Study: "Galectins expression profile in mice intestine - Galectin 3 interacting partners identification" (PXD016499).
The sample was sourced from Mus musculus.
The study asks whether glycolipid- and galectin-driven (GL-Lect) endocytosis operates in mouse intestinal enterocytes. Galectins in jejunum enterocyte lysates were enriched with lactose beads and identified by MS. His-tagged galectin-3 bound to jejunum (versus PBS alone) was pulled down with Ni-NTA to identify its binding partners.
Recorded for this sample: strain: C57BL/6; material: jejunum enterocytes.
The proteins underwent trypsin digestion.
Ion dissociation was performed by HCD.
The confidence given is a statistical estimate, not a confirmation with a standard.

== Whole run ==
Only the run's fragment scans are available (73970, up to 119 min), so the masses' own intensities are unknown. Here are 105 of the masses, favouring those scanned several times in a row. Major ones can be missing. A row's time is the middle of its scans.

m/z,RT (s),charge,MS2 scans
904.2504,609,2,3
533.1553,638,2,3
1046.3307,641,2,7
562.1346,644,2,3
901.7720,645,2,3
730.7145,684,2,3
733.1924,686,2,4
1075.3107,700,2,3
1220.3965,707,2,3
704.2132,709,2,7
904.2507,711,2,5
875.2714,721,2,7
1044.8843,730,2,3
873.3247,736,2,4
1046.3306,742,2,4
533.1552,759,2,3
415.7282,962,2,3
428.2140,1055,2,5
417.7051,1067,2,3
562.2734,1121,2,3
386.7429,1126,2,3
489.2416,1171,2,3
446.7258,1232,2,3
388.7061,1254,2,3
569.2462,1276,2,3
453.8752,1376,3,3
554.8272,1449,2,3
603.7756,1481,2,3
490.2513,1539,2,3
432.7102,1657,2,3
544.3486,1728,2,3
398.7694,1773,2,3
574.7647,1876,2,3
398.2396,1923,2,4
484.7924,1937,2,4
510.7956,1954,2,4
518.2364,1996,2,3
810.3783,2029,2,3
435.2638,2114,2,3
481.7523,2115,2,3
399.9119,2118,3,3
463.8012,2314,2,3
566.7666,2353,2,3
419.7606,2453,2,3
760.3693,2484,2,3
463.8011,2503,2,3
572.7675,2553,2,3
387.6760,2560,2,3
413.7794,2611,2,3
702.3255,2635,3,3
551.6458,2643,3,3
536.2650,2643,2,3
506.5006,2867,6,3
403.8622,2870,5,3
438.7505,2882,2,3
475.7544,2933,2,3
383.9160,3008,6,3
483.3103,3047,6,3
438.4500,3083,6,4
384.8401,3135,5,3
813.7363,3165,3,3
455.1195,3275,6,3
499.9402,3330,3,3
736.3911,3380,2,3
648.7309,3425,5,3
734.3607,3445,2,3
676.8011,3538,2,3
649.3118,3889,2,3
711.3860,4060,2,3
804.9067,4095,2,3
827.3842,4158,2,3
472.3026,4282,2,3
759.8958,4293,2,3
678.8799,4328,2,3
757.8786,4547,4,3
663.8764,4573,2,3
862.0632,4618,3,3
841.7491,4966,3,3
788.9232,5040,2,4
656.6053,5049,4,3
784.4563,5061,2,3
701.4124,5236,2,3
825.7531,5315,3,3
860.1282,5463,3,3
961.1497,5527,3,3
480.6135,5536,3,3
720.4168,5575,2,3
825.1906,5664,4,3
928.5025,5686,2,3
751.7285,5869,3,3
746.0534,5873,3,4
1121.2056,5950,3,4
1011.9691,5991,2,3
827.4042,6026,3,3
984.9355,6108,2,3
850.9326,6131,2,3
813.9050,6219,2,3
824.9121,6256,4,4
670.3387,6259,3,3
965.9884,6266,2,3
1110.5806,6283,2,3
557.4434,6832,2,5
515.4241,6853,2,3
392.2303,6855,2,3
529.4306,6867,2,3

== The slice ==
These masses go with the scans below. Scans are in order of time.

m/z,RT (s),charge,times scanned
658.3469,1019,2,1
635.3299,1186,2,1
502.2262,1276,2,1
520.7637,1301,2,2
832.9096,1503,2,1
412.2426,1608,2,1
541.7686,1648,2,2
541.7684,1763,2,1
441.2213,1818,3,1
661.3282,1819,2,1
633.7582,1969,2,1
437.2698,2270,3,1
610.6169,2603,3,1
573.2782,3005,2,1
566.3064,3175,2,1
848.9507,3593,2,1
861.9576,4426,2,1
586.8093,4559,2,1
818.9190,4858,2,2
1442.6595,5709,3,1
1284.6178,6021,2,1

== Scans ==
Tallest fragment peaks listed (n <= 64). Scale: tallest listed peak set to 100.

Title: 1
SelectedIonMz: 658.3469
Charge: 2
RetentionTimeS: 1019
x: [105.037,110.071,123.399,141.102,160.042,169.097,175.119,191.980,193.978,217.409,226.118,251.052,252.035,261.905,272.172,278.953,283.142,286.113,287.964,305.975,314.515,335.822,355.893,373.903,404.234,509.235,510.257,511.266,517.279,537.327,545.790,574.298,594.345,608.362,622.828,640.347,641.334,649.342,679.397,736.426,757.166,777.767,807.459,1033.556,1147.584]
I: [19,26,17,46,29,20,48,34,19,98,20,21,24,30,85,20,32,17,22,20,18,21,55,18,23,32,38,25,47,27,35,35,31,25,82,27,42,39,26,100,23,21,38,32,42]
Sequence: APGGPEAGAAHKPR
Probability: 0.99
Could also be: -
Fragment assignments: y7 (736.43), y2 (272.17), y13(2+) (622.83), y1 (175.12), y10(2+) (517.28), a2 (141.10), y12 (1147.58), precursor-18(2+) (649.34), y8 (807.46), y12(2+) (574.30), y11(2+) (545.79), y10 (1033.56), b4 (283.14), b6 (509.24), y4 (537.33), immonium H (110.07), y6 (679.40), y5 (608.36), y8(2+) (404.23), b3 (226.12), b2 (169.10)

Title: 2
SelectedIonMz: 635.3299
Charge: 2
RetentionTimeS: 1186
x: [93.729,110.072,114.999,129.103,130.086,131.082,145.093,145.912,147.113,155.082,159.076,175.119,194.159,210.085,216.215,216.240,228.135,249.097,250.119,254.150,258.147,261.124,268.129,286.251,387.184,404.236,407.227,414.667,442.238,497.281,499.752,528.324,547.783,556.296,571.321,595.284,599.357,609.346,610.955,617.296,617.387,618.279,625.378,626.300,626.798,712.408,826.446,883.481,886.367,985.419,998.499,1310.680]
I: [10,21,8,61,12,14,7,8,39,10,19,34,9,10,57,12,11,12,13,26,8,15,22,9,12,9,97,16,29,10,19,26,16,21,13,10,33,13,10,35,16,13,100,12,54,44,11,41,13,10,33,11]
Sequence: GTLDGNSPPQRK
Probability: 0.99
Could also be: -
Fragment assignments: y5 (625.38), y1-18 (129.10), y6 (712.41), y8 (883.48), y1 (147.11), y9 (998.50), y8(2+) (442.24), b3-18 (254.15), y4 (528.32), y10(2+) (556.30), b2 (159.08), y9(2+) (499.75), y10-17(2+) (547.78), a2 (131.08), b4 (387.18), y1-17 (130.09), y7 (826.45)

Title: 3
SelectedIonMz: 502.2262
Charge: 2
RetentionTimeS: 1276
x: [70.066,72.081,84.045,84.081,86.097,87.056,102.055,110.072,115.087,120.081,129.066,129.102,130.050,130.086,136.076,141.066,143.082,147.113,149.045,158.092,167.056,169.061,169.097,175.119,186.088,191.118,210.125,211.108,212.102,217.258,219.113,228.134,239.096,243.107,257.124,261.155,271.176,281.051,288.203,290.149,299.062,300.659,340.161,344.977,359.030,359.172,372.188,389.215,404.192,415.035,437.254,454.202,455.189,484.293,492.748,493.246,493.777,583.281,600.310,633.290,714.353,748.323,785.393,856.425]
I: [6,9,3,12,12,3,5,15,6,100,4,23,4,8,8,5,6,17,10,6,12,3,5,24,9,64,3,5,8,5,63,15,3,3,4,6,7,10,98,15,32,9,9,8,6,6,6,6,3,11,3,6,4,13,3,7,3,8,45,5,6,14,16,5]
Sequence: [Acetyl]-NVDTNQDR
Probability: 0.40
Could also be: another sequence or form 0.60
Fragment assignments: y1 (175.12), a2 (228.13), y2 (290.15), y6 (748.32), immonium V (72.08), y1-17 (158.09), b4-18 (454.20), y5 (633.29), a1 (129.07), immonium N (87.06), immonium Q-17 (84.05)

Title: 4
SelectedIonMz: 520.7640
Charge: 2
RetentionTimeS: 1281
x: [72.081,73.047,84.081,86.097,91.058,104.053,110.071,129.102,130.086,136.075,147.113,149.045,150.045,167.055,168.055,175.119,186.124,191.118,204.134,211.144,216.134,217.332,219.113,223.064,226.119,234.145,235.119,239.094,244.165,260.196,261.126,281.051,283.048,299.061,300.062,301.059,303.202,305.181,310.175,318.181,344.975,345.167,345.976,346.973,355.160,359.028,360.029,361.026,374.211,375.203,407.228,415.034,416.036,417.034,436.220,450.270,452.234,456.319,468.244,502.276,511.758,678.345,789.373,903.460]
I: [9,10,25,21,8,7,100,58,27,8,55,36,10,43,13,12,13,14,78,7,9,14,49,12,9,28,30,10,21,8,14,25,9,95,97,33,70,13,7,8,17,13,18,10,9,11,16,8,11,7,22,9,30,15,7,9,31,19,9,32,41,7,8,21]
Sequence: HPQELMASK
Probability: 0.99
Could also be: -
Fragment assignments: immonium H (110.07), y1-18 (129.10), y1 (147.11), precursor-18(2+) (511.76), y8(2+) (452.23), b2 (235.12), y2 (234.15), y1-17 (130.09), immonium K-17 (84.08), y8 (903.46), immonium L/I (86.10), b3-18 (345.17), y3 (305.18), int. PQEL (468.24), y2-18 (216.13), int. PQE (355.16), b7-18 (789.37), y6 (678.35), immonium M (104.05), y4 (436.22)

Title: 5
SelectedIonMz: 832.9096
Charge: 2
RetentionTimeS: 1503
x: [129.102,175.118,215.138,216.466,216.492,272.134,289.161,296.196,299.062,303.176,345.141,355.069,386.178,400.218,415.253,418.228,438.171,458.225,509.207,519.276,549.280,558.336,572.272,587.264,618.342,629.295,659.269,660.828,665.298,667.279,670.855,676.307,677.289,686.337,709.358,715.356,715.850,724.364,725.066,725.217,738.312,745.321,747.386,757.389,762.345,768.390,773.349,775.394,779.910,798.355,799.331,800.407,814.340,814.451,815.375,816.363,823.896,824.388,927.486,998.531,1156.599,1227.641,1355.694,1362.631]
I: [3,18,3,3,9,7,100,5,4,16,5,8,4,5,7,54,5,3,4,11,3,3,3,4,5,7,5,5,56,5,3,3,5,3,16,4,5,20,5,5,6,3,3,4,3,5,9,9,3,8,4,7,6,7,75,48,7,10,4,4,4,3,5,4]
Sequence: N[Deamidated]GHGAASAAGLKGPGDQR
Probability: 0.98
Could also be: -
Fragment assignments: y1 (175.12), y2 (303.18), precursor-17(2+) (824.39), y17(2+) (775.39), precursor-18(2+) (823.90), y6 (629.30), b9 (738.31), b8 (667.28), b5 (438.17), y15 (1355.69), b16 (1362.63), y9 (927.49), y7 (757.39), y10 (998.53), y12 (1156.60), b6 (509.21), y13 (1227.64), y5 (572.27)

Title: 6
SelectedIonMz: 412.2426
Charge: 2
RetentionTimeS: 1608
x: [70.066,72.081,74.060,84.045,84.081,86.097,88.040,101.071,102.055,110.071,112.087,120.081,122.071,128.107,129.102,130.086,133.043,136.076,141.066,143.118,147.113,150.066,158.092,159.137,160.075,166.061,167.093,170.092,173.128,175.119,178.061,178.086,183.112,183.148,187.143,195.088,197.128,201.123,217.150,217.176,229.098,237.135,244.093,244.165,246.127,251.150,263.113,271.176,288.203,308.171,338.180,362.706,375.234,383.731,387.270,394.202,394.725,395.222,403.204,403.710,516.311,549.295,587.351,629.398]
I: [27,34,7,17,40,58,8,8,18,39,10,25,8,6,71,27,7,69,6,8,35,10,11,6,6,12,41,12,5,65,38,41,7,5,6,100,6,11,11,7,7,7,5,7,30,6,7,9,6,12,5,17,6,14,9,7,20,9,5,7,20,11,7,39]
Sequence: GHLEVLR
Probability: 0.99
Could also be: -
Fragment assignments: b2 (195.09), y1 (175.12), immonium L/I (86.10), a2 (167.09), immonium H (110.07), y5 (629.40), immonium V (72.08), y4 (516.31), immonium E (102.06), immonium E-18 (84.05), y6(2+) (383.73), b3 (308.17), y1-17 (158.09), immonium R-17 (112.09), y2-17 (271.18), y3 (387.27), y2 (288.20)

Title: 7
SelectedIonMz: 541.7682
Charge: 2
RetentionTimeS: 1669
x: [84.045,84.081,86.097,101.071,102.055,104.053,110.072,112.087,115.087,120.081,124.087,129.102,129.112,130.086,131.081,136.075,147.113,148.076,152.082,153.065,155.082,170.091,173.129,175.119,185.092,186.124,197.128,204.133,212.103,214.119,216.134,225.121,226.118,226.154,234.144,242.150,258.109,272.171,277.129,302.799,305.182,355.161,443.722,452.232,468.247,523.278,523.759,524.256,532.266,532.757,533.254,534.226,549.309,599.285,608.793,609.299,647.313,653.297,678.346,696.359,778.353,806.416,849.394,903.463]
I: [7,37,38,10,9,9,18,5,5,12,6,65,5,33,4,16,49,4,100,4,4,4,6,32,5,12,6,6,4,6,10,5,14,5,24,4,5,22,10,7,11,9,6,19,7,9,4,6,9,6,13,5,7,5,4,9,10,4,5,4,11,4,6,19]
Relative to scan 4, the neutral mass is about 42.01 Da heavier. The peaks in common include scan 4's y1, y2, y3, y6, y8 and y8(2+). Shifted by that mass: that scan's b2 to 277.13.
Sequence: [Acetyl]-HPQELMASK
Probability: 0.85
Could also be: another sequence or form 0.15
Fragment assignments: a1 (152.08), y1-18 (129.10), y1 (147.11), immonium L/I (86.10), immonium K-17 (84.08), y1-17 (130.09), y2 (234.14), y8 (903.46), y8(2+) (452.23), immonium H (110.07), int. PQ (226.12), precursor-17(2+) (533.25), b6 (778.35), y3 (305.18), b5 (647.31), y2-18 (216.13), immonium Q (101.07), b2 (277.13), int. PQE (355.16), immonium M (104.05), immonium E (102.06), int. PQEL (468.25), immonium E-18 (84.05), y5 (549.31), b7 (849.39), y8-17(2+) (443.72), precursor-18(2+) (532.76), y6 (678.35), int. PQELM (599.29), int. QE (258.11), b4 (534.23), y7 (806.42)

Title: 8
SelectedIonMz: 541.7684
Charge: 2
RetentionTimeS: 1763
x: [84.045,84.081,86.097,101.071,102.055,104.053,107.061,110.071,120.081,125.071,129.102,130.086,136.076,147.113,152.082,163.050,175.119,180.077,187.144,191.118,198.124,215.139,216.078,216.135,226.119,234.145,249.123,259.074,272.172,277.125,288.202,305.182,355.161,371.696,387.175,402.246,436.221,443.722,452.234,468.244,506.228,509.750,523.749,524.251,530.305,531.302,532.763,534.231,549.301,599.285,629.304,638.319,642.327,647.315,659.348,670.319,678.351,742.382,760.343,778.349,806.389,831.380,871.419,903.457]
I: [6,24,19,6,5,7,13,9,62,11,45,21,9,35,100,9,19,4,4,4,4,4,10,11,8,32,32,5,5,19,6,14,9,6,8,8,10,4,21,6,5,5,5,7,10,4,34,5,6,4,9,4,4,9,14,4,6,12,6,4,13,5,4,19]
Same precursor as scan 7, but 2 min later. Recurring here: scan 7's b6, y1, y2, y3, y5, y6, y8 and y8(2+).
Sequence: [Acetyl]-HPQELMASK
Probability: 0.90
Could also be: -
Fragment assignments: a1 (152.08), y1-18 (129.10), y1 (147.11), precursor-18(2+) (532.76), y2 (234.15), immonium K-17 (84.08), y8(2+) (452.23), y1-17 (130.09), immonium L/I (86.10), b2 (277.13), y8 (903.46), y3 (305.18), y2-18 (216.14), y4 (436.22), immonium H (110.07), b5 (647.32), b5-18 (629.30), int. PQE (355.16), int. PQ (226.12), b3-18 (387.18), immonium M (104.05), y6 (678.35), immonium E-18 (84.05), int. PQEL (468.24), y5 (549.30), immonium Q (101.07), b6-18 (760.34), b7-18 (831.38), immonium E (102.06), b4 (534.23), b6 (778.35), int. PQELM (599.29), b1 (180.08), y8-17(2+) (443.72), int. PQ-28 (198.12), int. PQELMA (670.32), y5-18 (531.30)

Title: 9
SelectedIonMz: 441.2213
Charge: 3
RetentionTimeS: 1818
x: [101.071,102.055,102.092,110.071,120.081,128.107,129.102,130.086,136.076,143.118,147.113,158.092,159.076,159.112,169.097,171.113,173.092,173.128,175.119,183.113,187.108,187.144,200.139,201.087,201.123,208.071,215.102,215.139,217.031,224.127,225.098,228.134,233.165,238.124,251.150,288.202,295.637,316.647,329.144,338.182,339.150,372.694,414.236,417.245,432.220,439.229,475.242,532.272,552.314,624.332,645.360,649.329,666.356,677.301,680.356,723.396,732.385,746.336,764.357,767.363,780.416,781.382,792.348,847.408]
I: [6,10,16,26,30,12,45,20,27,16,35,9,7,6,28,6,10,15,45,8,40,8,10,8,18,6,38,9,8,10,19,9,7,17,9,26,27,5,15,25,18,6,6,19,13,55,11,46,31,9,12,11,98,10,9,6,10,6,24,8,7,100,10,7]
Sequence: SHIHDSLDELR
Probability: 0.99
Could also be: -
Fragment assignments: y4 (532.27), y1 (175.12), b5(2+) (295.64), y2 (288.20), immonium H (110.07), b3 (338.18), y3 (417.25), b2 (225.10), b6(2+) (339.15), b4(2+) (238.12), y5 (645.36), b4 (475.24), y6 (732.39), b6 (677.30), immonium E (102.06), y1-17 (158.09), y7 (847.41)

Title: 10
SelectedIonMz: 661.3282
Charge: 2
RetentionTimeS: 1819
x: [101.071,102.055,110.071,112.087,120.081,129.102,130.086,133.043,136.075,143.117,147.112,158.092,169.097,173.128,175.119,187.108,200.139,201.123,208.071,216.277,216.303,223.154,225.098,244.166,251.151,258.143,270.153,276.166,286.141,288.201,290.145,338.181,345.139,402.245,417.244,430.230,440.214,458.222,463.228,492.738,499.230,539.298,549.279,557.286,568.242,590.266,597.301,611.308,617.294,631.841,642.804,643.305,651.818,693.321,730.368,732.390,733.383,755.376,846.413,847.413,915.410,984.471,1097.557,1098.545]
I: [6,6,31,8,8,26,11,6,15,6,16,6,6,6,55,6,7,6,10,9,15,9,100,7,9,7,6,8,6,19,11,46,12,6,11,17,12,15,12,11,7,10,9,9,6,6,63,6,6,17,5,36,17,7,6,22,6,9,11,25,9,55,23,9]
The same neutral mass as scan 9, at another charge and at about the same time. Shared peaks include that scan's b2, b3, y1, y2, y3, y6 and y7.
Sequence: SHIHDSLDELR
Probability: 0.99
Could also be: -
Fragment assignments: b2 (225.10), y1 (175.12), y8 (984.47), b3 (338.18), immonium H (110.07), y7 (847.41), y9 (1097.56), y6 (732.39), y2 (288.20), y8(2+) (492.74), y3 (417.24), int. HI (251.15), int. HI-28 (223.15), y9(2+) (549.28), immonium R-17 (112.09), y1-17 (158.09), b5 (590.27), int. SL-28 (173.13), int. SL (201.12), immonium E (102.06)

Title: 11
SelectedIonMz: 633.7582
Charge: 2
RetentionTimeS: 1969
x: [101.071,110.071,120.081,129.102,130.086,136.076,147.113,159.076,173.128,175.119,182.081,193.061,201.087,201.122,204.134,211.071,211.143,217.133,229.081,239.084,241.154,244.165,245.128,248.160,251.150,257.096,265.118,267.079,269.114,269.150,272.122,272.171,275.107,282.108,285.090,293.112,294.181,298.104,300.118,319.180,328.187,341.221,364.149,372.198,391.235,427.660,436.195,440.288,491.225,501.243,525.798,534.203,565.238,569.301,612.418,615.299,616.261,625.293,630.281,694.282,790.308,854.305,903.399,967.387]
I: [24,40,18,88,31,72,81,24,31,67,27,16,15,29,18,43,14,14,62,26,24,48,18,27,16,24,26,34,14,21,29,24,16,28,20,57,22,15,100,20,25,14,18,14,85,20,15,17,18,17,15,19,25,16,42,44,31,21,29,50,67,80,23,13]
Sequence: [Acetyl]-EGALC[Carbamidomethyl]EENM[Oxidation]R
Probability: 0.70
Could also be: another sequence or form 0.30
Fragment assignments: b3 (300.12), y6 (854.31), y1 (175.12), y6-64 (790.31), b2 (229.08), y5 (694.28), b2-18 (211.07), y5-64 (630.28), a3 (272.12), b3-18 (282.11), y4 (565.24), y7-64 (903.40), y6(2+) (427.66), y4-64 (501.24), a2 (201.09), y3 (436.20), y3-64 (372.20), y7 (967.39)

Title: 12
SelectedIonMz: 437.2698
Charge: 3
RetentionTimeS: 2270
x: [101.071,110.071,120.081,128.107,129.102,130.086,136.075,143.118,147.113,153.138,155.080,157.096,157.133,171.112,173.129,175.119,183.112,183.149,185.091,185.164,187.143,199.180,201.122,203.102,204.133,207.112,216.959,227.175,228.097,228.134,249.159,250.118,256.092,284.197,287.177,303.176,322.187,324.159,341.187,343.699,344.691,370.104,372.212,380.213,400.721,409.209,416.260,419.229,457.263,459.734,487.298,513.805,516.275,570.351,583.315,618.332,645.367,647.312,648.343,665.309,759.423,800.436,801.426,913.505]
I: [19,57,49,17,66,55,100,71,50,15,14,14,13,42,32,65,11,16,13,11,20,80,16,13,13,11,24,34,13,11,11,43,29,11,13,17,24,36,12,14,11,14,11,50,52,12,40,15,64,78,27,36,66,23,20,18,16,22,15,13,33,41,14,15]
Sequence: AVILIGGPQKGTR
Probability: 0.99
Could also be: -
Fragment assignments: a2 (143.12), y1 (175.12), y9(2+) (457.26), y8(2+) (400.72), b2 (171.11), y8 (800.44), y10(2+) (513.81), y11(2+) (570.35), immonium Q (101.07), y6(2+) (343.70), b3 (284.20), y7(2+) (372.21), int. IGG (228.13)

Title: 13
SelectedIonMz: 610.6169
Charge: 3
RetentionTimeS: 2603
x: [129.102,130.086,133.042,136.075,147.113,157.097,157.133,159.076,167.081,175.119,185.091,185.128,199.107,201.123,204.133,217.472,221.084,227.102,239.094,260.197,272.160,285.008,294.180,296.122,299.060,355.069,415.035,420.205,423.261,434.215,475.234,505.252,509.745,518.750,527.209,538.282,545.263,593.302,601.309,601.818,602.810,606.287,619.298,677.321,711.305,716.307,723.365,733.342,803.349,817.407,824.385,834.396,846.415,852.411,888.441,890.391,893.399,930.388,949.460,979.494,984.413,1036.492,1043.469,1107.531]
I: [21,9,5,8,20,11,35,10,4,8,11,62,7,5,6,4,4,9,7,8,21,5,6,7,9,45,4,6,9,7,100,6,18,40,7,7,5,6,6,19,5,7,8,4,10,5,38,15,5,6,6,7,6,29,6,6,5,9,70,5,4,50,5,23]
Sequence: SQHSGVDIC[Carbamidomethyl]INNAGMAR
Probability: 0.90
Could also be: -
Fragment assignments: y7 (733.34), b7 (711.31), y1 (175.12), y6 (619.30), b11(2+) (606.29), y4 (434.22), y5 (505.25), b8 (824.39), y8 (846.42), y7-17 (716.31), immonium C(cam) (133.04), b9 (984.41)

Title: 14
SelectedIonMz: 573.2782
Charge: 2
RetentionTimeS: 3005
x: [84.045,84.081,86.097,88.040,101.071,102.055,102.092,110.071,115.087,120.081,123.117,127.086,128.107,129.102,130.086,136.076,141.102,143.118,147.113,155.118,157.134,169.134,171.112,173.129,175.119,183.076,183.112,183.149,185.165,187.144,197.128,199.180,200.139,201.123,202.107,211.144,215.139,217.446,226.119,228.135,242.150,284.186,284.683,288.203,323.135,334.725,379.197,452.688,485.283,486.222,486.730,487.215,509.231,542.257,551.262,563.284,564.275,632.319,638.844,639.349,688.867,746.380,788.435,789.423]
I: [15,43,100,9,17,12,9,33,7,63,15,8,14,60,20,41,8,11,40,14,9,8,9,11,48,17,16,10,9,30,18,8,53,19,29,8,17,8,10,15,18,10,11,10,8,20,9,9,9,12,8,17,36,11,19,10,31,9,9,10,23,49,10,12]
Sequence: no confident match

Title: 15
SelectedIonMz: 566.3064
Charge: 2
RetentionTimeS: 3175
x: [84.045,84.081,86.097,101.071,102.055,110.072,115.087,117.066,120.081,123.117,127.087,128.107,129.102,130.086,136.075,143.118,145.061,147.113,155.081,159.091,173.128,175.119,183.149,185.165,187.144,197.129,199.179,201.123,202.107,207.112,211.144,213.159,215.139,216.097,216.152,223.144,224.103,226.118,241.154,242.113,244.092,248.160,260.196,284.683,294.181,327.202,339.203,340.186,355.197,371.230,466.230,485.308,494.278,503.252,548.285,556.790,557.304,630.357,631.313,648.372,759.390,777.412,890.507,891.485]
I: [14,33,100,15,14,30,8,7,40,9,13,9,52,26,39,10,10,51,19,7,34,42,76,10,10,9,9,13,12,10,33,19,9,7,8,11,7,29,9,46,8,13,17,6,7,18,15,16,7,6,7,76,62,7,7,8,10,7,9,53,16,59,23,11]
Sequence: SGPLEYPQLK
Probability: 0.99
Could also be: -
Fragment assignments: immonium L/I (86.10), y4 (485.31), int. PL-28 (183.15), y8(2+) (494.28), y6 (777.41), y5 (648.37), y1-18 (129.10), y1 (147.11), b3 (242.11), immonium Y (136.08), int. PL (211.14), immonium K-17 (84.08), int. PQ (226.12), y1-17 (130.09), int. GP (155.08), a4 (327.20), y2 (260.20), int. PLE (340.19), immonium Q (101.07), int. PQL (339.20), immonium E-18 (84.05), immonium E (102.06), int. GP-28 (127.09), precursor-18(2+) (557.30), b2 (145.06), int. PLEY (503.25), b5-18 (466.23), b4 (355.20), b3-18 (224.10), a2 (117.07), y3-17 (371.23)

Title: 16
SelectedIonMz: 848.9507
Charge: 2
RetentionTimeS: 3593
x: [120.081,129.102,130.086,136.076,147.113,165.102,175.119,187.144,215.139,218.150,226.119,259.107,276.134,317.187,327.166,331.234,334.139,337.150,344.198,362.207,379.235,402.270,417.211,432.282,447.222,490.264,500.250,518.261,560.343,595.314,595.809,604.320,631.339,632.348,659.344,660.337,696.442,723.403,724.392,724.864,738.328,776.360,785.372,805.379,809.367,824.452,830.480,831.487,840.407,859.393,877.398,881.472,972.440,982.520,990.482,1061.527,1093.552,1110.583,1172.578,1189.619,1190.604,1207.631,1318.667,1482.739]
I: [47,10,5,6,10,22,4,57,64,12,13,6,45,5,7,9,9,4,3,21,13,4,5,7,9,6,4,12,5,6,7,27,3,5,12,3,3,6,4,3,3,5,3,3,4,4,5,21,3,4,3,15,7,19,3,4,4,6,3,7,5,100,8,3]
Sequence: TLFQPQTGTYQTLAK
Probability: 0.99
Could also be: -
Fragment assignments: y11 (1207.63), b2 (215.14), a2 (187.14), immonium F (120.08), int. FQ (276.13), y11(2+) (604.32), b3 (362.21), y9 (982.52), y8 (881.47), int. QP (226.12), y12-18(2+) (659.34), y2 (218.15), y1 (147.11), y1-18 (129.10), y3 (331.23), y12-17 (1318.67), y11-17(2+) (595.81), y11-18 (1189.62), y4 (432.28), int. PQT (327.17), y11-18(2+) (595.31), y6 (723.40), b4 (490.26), immonium Y (136.08), y10 (1110.58), y5 (560.34), y11-17 (1190.60), y1-17 (130.09), y7 (824.45), y10-17 (1093.55), b3-18 (344.20)

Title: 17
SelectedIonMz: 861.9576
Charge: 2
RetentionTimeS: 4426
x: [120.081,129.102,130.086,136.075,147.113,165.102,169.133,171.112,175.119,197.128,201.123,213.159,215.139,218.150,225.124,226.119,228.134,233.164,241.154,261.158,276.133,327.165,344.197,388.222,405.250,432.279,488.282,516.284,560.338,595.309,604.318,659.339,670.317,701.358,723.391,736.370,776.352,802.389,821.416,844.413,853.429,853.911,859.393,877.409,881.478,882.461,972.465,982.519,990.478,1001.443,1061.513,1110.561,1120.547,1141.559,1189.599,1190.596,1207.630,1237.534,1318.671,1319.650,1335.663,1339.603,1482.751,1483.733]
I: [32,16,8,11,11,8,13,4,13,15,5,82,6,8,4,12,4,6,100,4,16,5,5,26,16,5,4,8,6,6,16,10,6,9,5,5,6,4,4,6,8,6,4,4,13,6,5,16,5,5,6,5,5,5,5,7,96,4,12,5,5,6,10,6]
Compared with scan 16, this peptide measures about 26.01 Da heavier. The peaks in common include scan 16's y4, y5, y6, y8, y9, y10, y11 and y11(2+). Moved by the same mass: scan 16's b2 to 241.15, b3 to 388.22, b4 to 516.28.
Sequence: [Delta:H(2)C(2)]-TLFQPQTGTYQTLAK
Probability: 0.80
Could also be: another sequence or form 0.20
Fragment assignments: b2 (241.15), y11 (1207.63), a2 (213.16), immonium F (120.08), b3 (388.22), y9 (982.52), y11(2+) (604.32), y1-18 (129.10), int. FQ (276.13), int. TL-18 (197.13), y8 (881.48), int. QP (226.12), y12-17 (1318.67), y1 (147.11), immonium Y (136.08), y12-18(2+) (659.34), y13 (1482.75), y2 (218.15), precursor-17(2+) (853.43), y1-17 (130.09), b4 (516.28), y11-17 (1190.60), int. TL (215.14), y11-18(2+) (595.31), int. LF-28 (233.16), y5 (560.34), y10 (1110.56), y6 (723.39), y2-17 (201.12), y11-18 (1189.60), y4 (432.28), int. PQT (327.17), int. LF (261.16)

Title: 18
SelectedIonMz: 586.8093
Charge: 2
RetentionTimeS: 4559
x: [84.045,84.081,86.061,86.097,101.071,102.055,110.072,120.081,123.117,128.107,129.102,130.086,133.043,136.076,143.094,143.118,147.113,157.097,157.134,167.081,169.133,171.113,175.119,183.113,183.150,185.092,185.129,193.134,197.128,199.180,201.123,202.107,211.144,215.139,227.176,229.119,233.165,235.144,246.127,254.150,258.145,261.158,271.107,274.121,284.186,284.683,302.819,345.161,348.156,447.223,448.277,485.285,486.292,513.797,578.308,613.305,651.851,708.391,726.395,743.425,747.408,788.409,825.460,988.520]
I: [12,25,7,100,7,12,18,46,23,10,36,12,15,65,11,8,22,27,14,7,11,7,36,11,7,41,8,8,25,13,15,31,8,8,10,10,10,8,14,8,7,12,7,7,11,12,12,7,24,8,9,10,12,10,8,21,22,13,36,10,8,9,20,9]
Sequence: [Acetyl]-AAYVLFYQR
Probability: 0.80
Could also be: another sequence or form 0.20
Fragment assignments: immonium L/I (86.10), immonium Y (136.08), immonium F (120.08), b2 (185.09), y5 (726.40), y1 (175.12), a2 (157.10), b3 (348.16), y4 (613.31), y6 (825.46), immonium Q-17 (84.05), int. LF (261.16), int. LF-28 (233.17), y7 (988.52), b4 (447.22), immonium Q (101.07), a1 (86.06), b2-18 (167.08)

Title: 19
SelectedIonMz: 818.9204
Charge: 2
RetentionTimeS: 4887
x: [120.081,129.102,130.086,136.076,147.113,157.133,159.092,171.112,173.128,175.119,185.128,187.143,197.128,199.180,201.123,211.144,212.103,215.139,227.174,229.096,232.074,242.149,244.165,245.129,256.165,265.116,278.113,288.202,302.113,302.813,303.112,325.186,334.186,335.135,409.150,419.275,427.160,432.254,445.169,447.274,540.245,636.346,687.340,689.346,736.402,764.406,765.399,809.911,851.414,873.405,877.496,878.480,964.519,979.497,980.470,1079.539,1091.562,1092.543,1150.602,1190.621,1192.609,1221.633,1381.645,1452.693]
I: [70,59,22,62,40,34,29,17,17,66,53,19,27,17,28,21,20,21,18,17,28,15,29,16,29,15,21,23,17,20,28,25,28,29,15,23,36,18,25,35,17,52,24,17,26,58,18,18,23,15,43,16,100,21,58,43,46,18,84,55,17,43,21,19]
Sequence: ALAC[Carbamidomethyl]AWSLQGFGSLR
Probability: 0.99
Could also be: -
Fragment assignments: y9 (964.52), y10 (1150.60), immonium F (120.08), y1 (175.12), y7 (764.41), b2 (185.13), y6 (636.35), y11 (1221.63), y8 (877.50), a2 (157.13), b3 (256.17), immonium W (159.09), int. AC[Carbamidomethyl]A (303.11), y2 (288.20), y13 (1452.69), precursor-18(2+) (809.91), y4 (432.25)

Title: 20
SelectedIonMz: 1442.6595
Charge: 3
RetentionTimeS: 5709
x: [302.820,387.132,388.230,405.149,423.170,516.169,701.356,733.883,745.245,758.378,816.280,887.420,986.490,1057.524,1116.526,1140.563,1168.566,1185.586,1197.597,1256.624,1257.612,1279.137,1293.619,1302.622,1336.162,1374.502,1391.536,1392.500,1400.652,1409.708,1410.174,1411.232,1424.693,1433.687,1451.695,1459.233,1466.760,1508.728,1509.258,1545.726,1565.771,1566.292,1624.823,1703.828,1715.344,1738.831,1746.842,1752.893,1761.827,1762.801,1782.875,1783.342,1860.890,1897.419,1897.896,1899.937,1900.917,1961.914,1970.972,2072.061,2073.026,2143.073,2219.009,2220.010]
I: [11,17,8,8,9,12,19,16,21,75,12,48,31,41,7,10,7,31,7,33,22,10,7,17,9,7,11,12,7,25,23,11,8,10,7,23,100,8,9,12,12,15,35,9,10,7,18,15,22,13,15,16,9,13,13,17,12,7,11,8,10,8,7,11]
Sequence: EM[Oxidation]QENDASM[Oxidation]QNVVFDYLHATAFQGTPLAQAVEGPSENVR
Probability: 0.99
Could also be: -
Fragment assignments: y14 (1466.76), y7 (758.38), y8 (887.42), y10 (1057.52), y16 (1624.82), y12 (1256.62), y9 (986.49), y11 (1185.59), y26(2+) (1409.71), y27(2+) (1459.23), b6-18 (745.25), y6 (701.36), y32(2+) (1746.84), y18 (1899.94), b3-18 (387.13), y14(2+) (733.88), y17 (1752.89), b12-17 (1392.50), b4-18 (516.17), b7-18 (816.28), y29(2+) (1565.77), y19 (1970.97), b12-18 (1391.54), y22(2+) (1140.56), y25(2+) (1336.16), b3 (405.15), y3 (388.23), y21 (2143.07), y20 (2072.06), y11-17 (1168.57)

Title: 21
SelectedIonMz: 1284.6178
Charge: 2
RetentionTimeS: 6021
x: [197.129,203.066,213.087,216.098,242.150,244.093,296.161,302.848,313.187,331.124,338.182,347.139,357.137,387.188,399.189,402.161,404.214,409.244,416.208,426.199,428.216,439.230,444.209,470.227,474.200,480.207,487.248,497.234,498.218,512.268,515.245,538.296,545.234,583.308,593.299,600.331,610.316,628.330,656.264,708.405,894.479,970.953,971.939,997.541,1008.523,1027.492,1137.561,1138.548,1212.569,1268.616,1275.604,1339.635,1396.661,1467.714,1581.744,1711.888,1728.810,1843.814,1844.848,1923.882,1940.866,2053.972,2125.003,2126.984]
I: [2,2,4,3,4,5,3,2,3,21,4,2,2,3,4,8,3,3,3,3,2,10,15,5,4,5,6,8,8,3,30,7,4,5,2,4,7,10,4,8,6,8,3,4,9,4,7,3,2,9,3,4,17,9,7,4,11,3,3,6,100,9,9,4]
Sequence: SDQIALPDFNAGAMENWGLVTYR
Probability: 0.99
Could also be: -
Fragment assignments: y17 (1940.87), b5 (515.25), b3 (331.12), y12 (1396.66), b4 (444.21), y15 (1728.81), y3 (439.23), b6 (628.33), y19 (2125.00), y10 (1268.62), y8 (1008.52), y18 (2053.97), y13 (1467.71), y6 (708.41), b5-17 (498.22), b5-18 (497.23), y17(2+) (970.95), y14 (1581.74), y4 (538.30), b6-18 (610.32), y9 (1137.56), y7 (894.48), a5 (487.25), y17-17 (1923.88), int. DQ (244.09), y18(2+) (1027.49), int. PDFNA (545.23), int. QI (242.15), a6 (600.33), y11 (1339.64), int. PD (213.09), y2 (338.18), int. PDFN (474.20), y16 (1843.81), int. QIA (313.19), int. DQ-28 (216.10), b4-18 (426.20), precursor-18(2+) (1275.60), b2 (203.07), int. DQIA (428.22)

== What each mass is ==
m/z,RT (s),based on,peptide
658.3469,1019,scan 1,APGGPEAGAAHKPR
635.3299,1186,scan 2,GTLDGNSPPQRK
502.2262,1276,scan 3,[Acetyl]-NVDTNQDR (only a guess)
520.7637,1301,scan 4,HPQELMASK
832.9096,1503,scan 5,N[Deamidated]GHGAASAAGLKGPGDQR
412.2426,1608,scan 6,GHLEVLR
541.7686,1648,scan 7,[Acetyl]-HPQELMASK
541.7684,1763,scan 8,[Acetyl]-HPQELMASK
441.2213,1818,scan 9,SHIHDSLDELR
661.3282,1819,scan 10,SHIHDSLDELR
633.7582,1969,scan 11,[Acetyl]-EGALC[Carbamidomethyl]EENM[Oxidation]R (uncertain)
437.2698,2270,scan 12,AVILIGGPQKGTR
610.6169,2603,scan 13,SQHSGVDIC[Carbamidomethyl]INNAGMAR
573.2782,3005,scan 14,unknown
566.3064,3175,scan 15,SGPLEYPQLK
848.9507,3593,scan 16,TLFQPQTGTYQTLAK
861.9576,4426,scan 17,[Delta:H(2)C(2)]-TLFQPQTGTYQTLAK (uncertain)
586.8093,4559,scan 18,[Acetyl]-AAYVLFYQR (uncertain)
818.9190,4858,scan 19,ALAC[Carbamidomethyl]AWSLQGFGSLR
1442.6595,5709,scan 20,EM[Oxidation]QENDASM[Oxidation]QNVVFDYLHATAFQGTPLAQAVEGPSENVR
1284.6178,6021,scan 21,SDQIALPDFNAGAMENWGLVTYR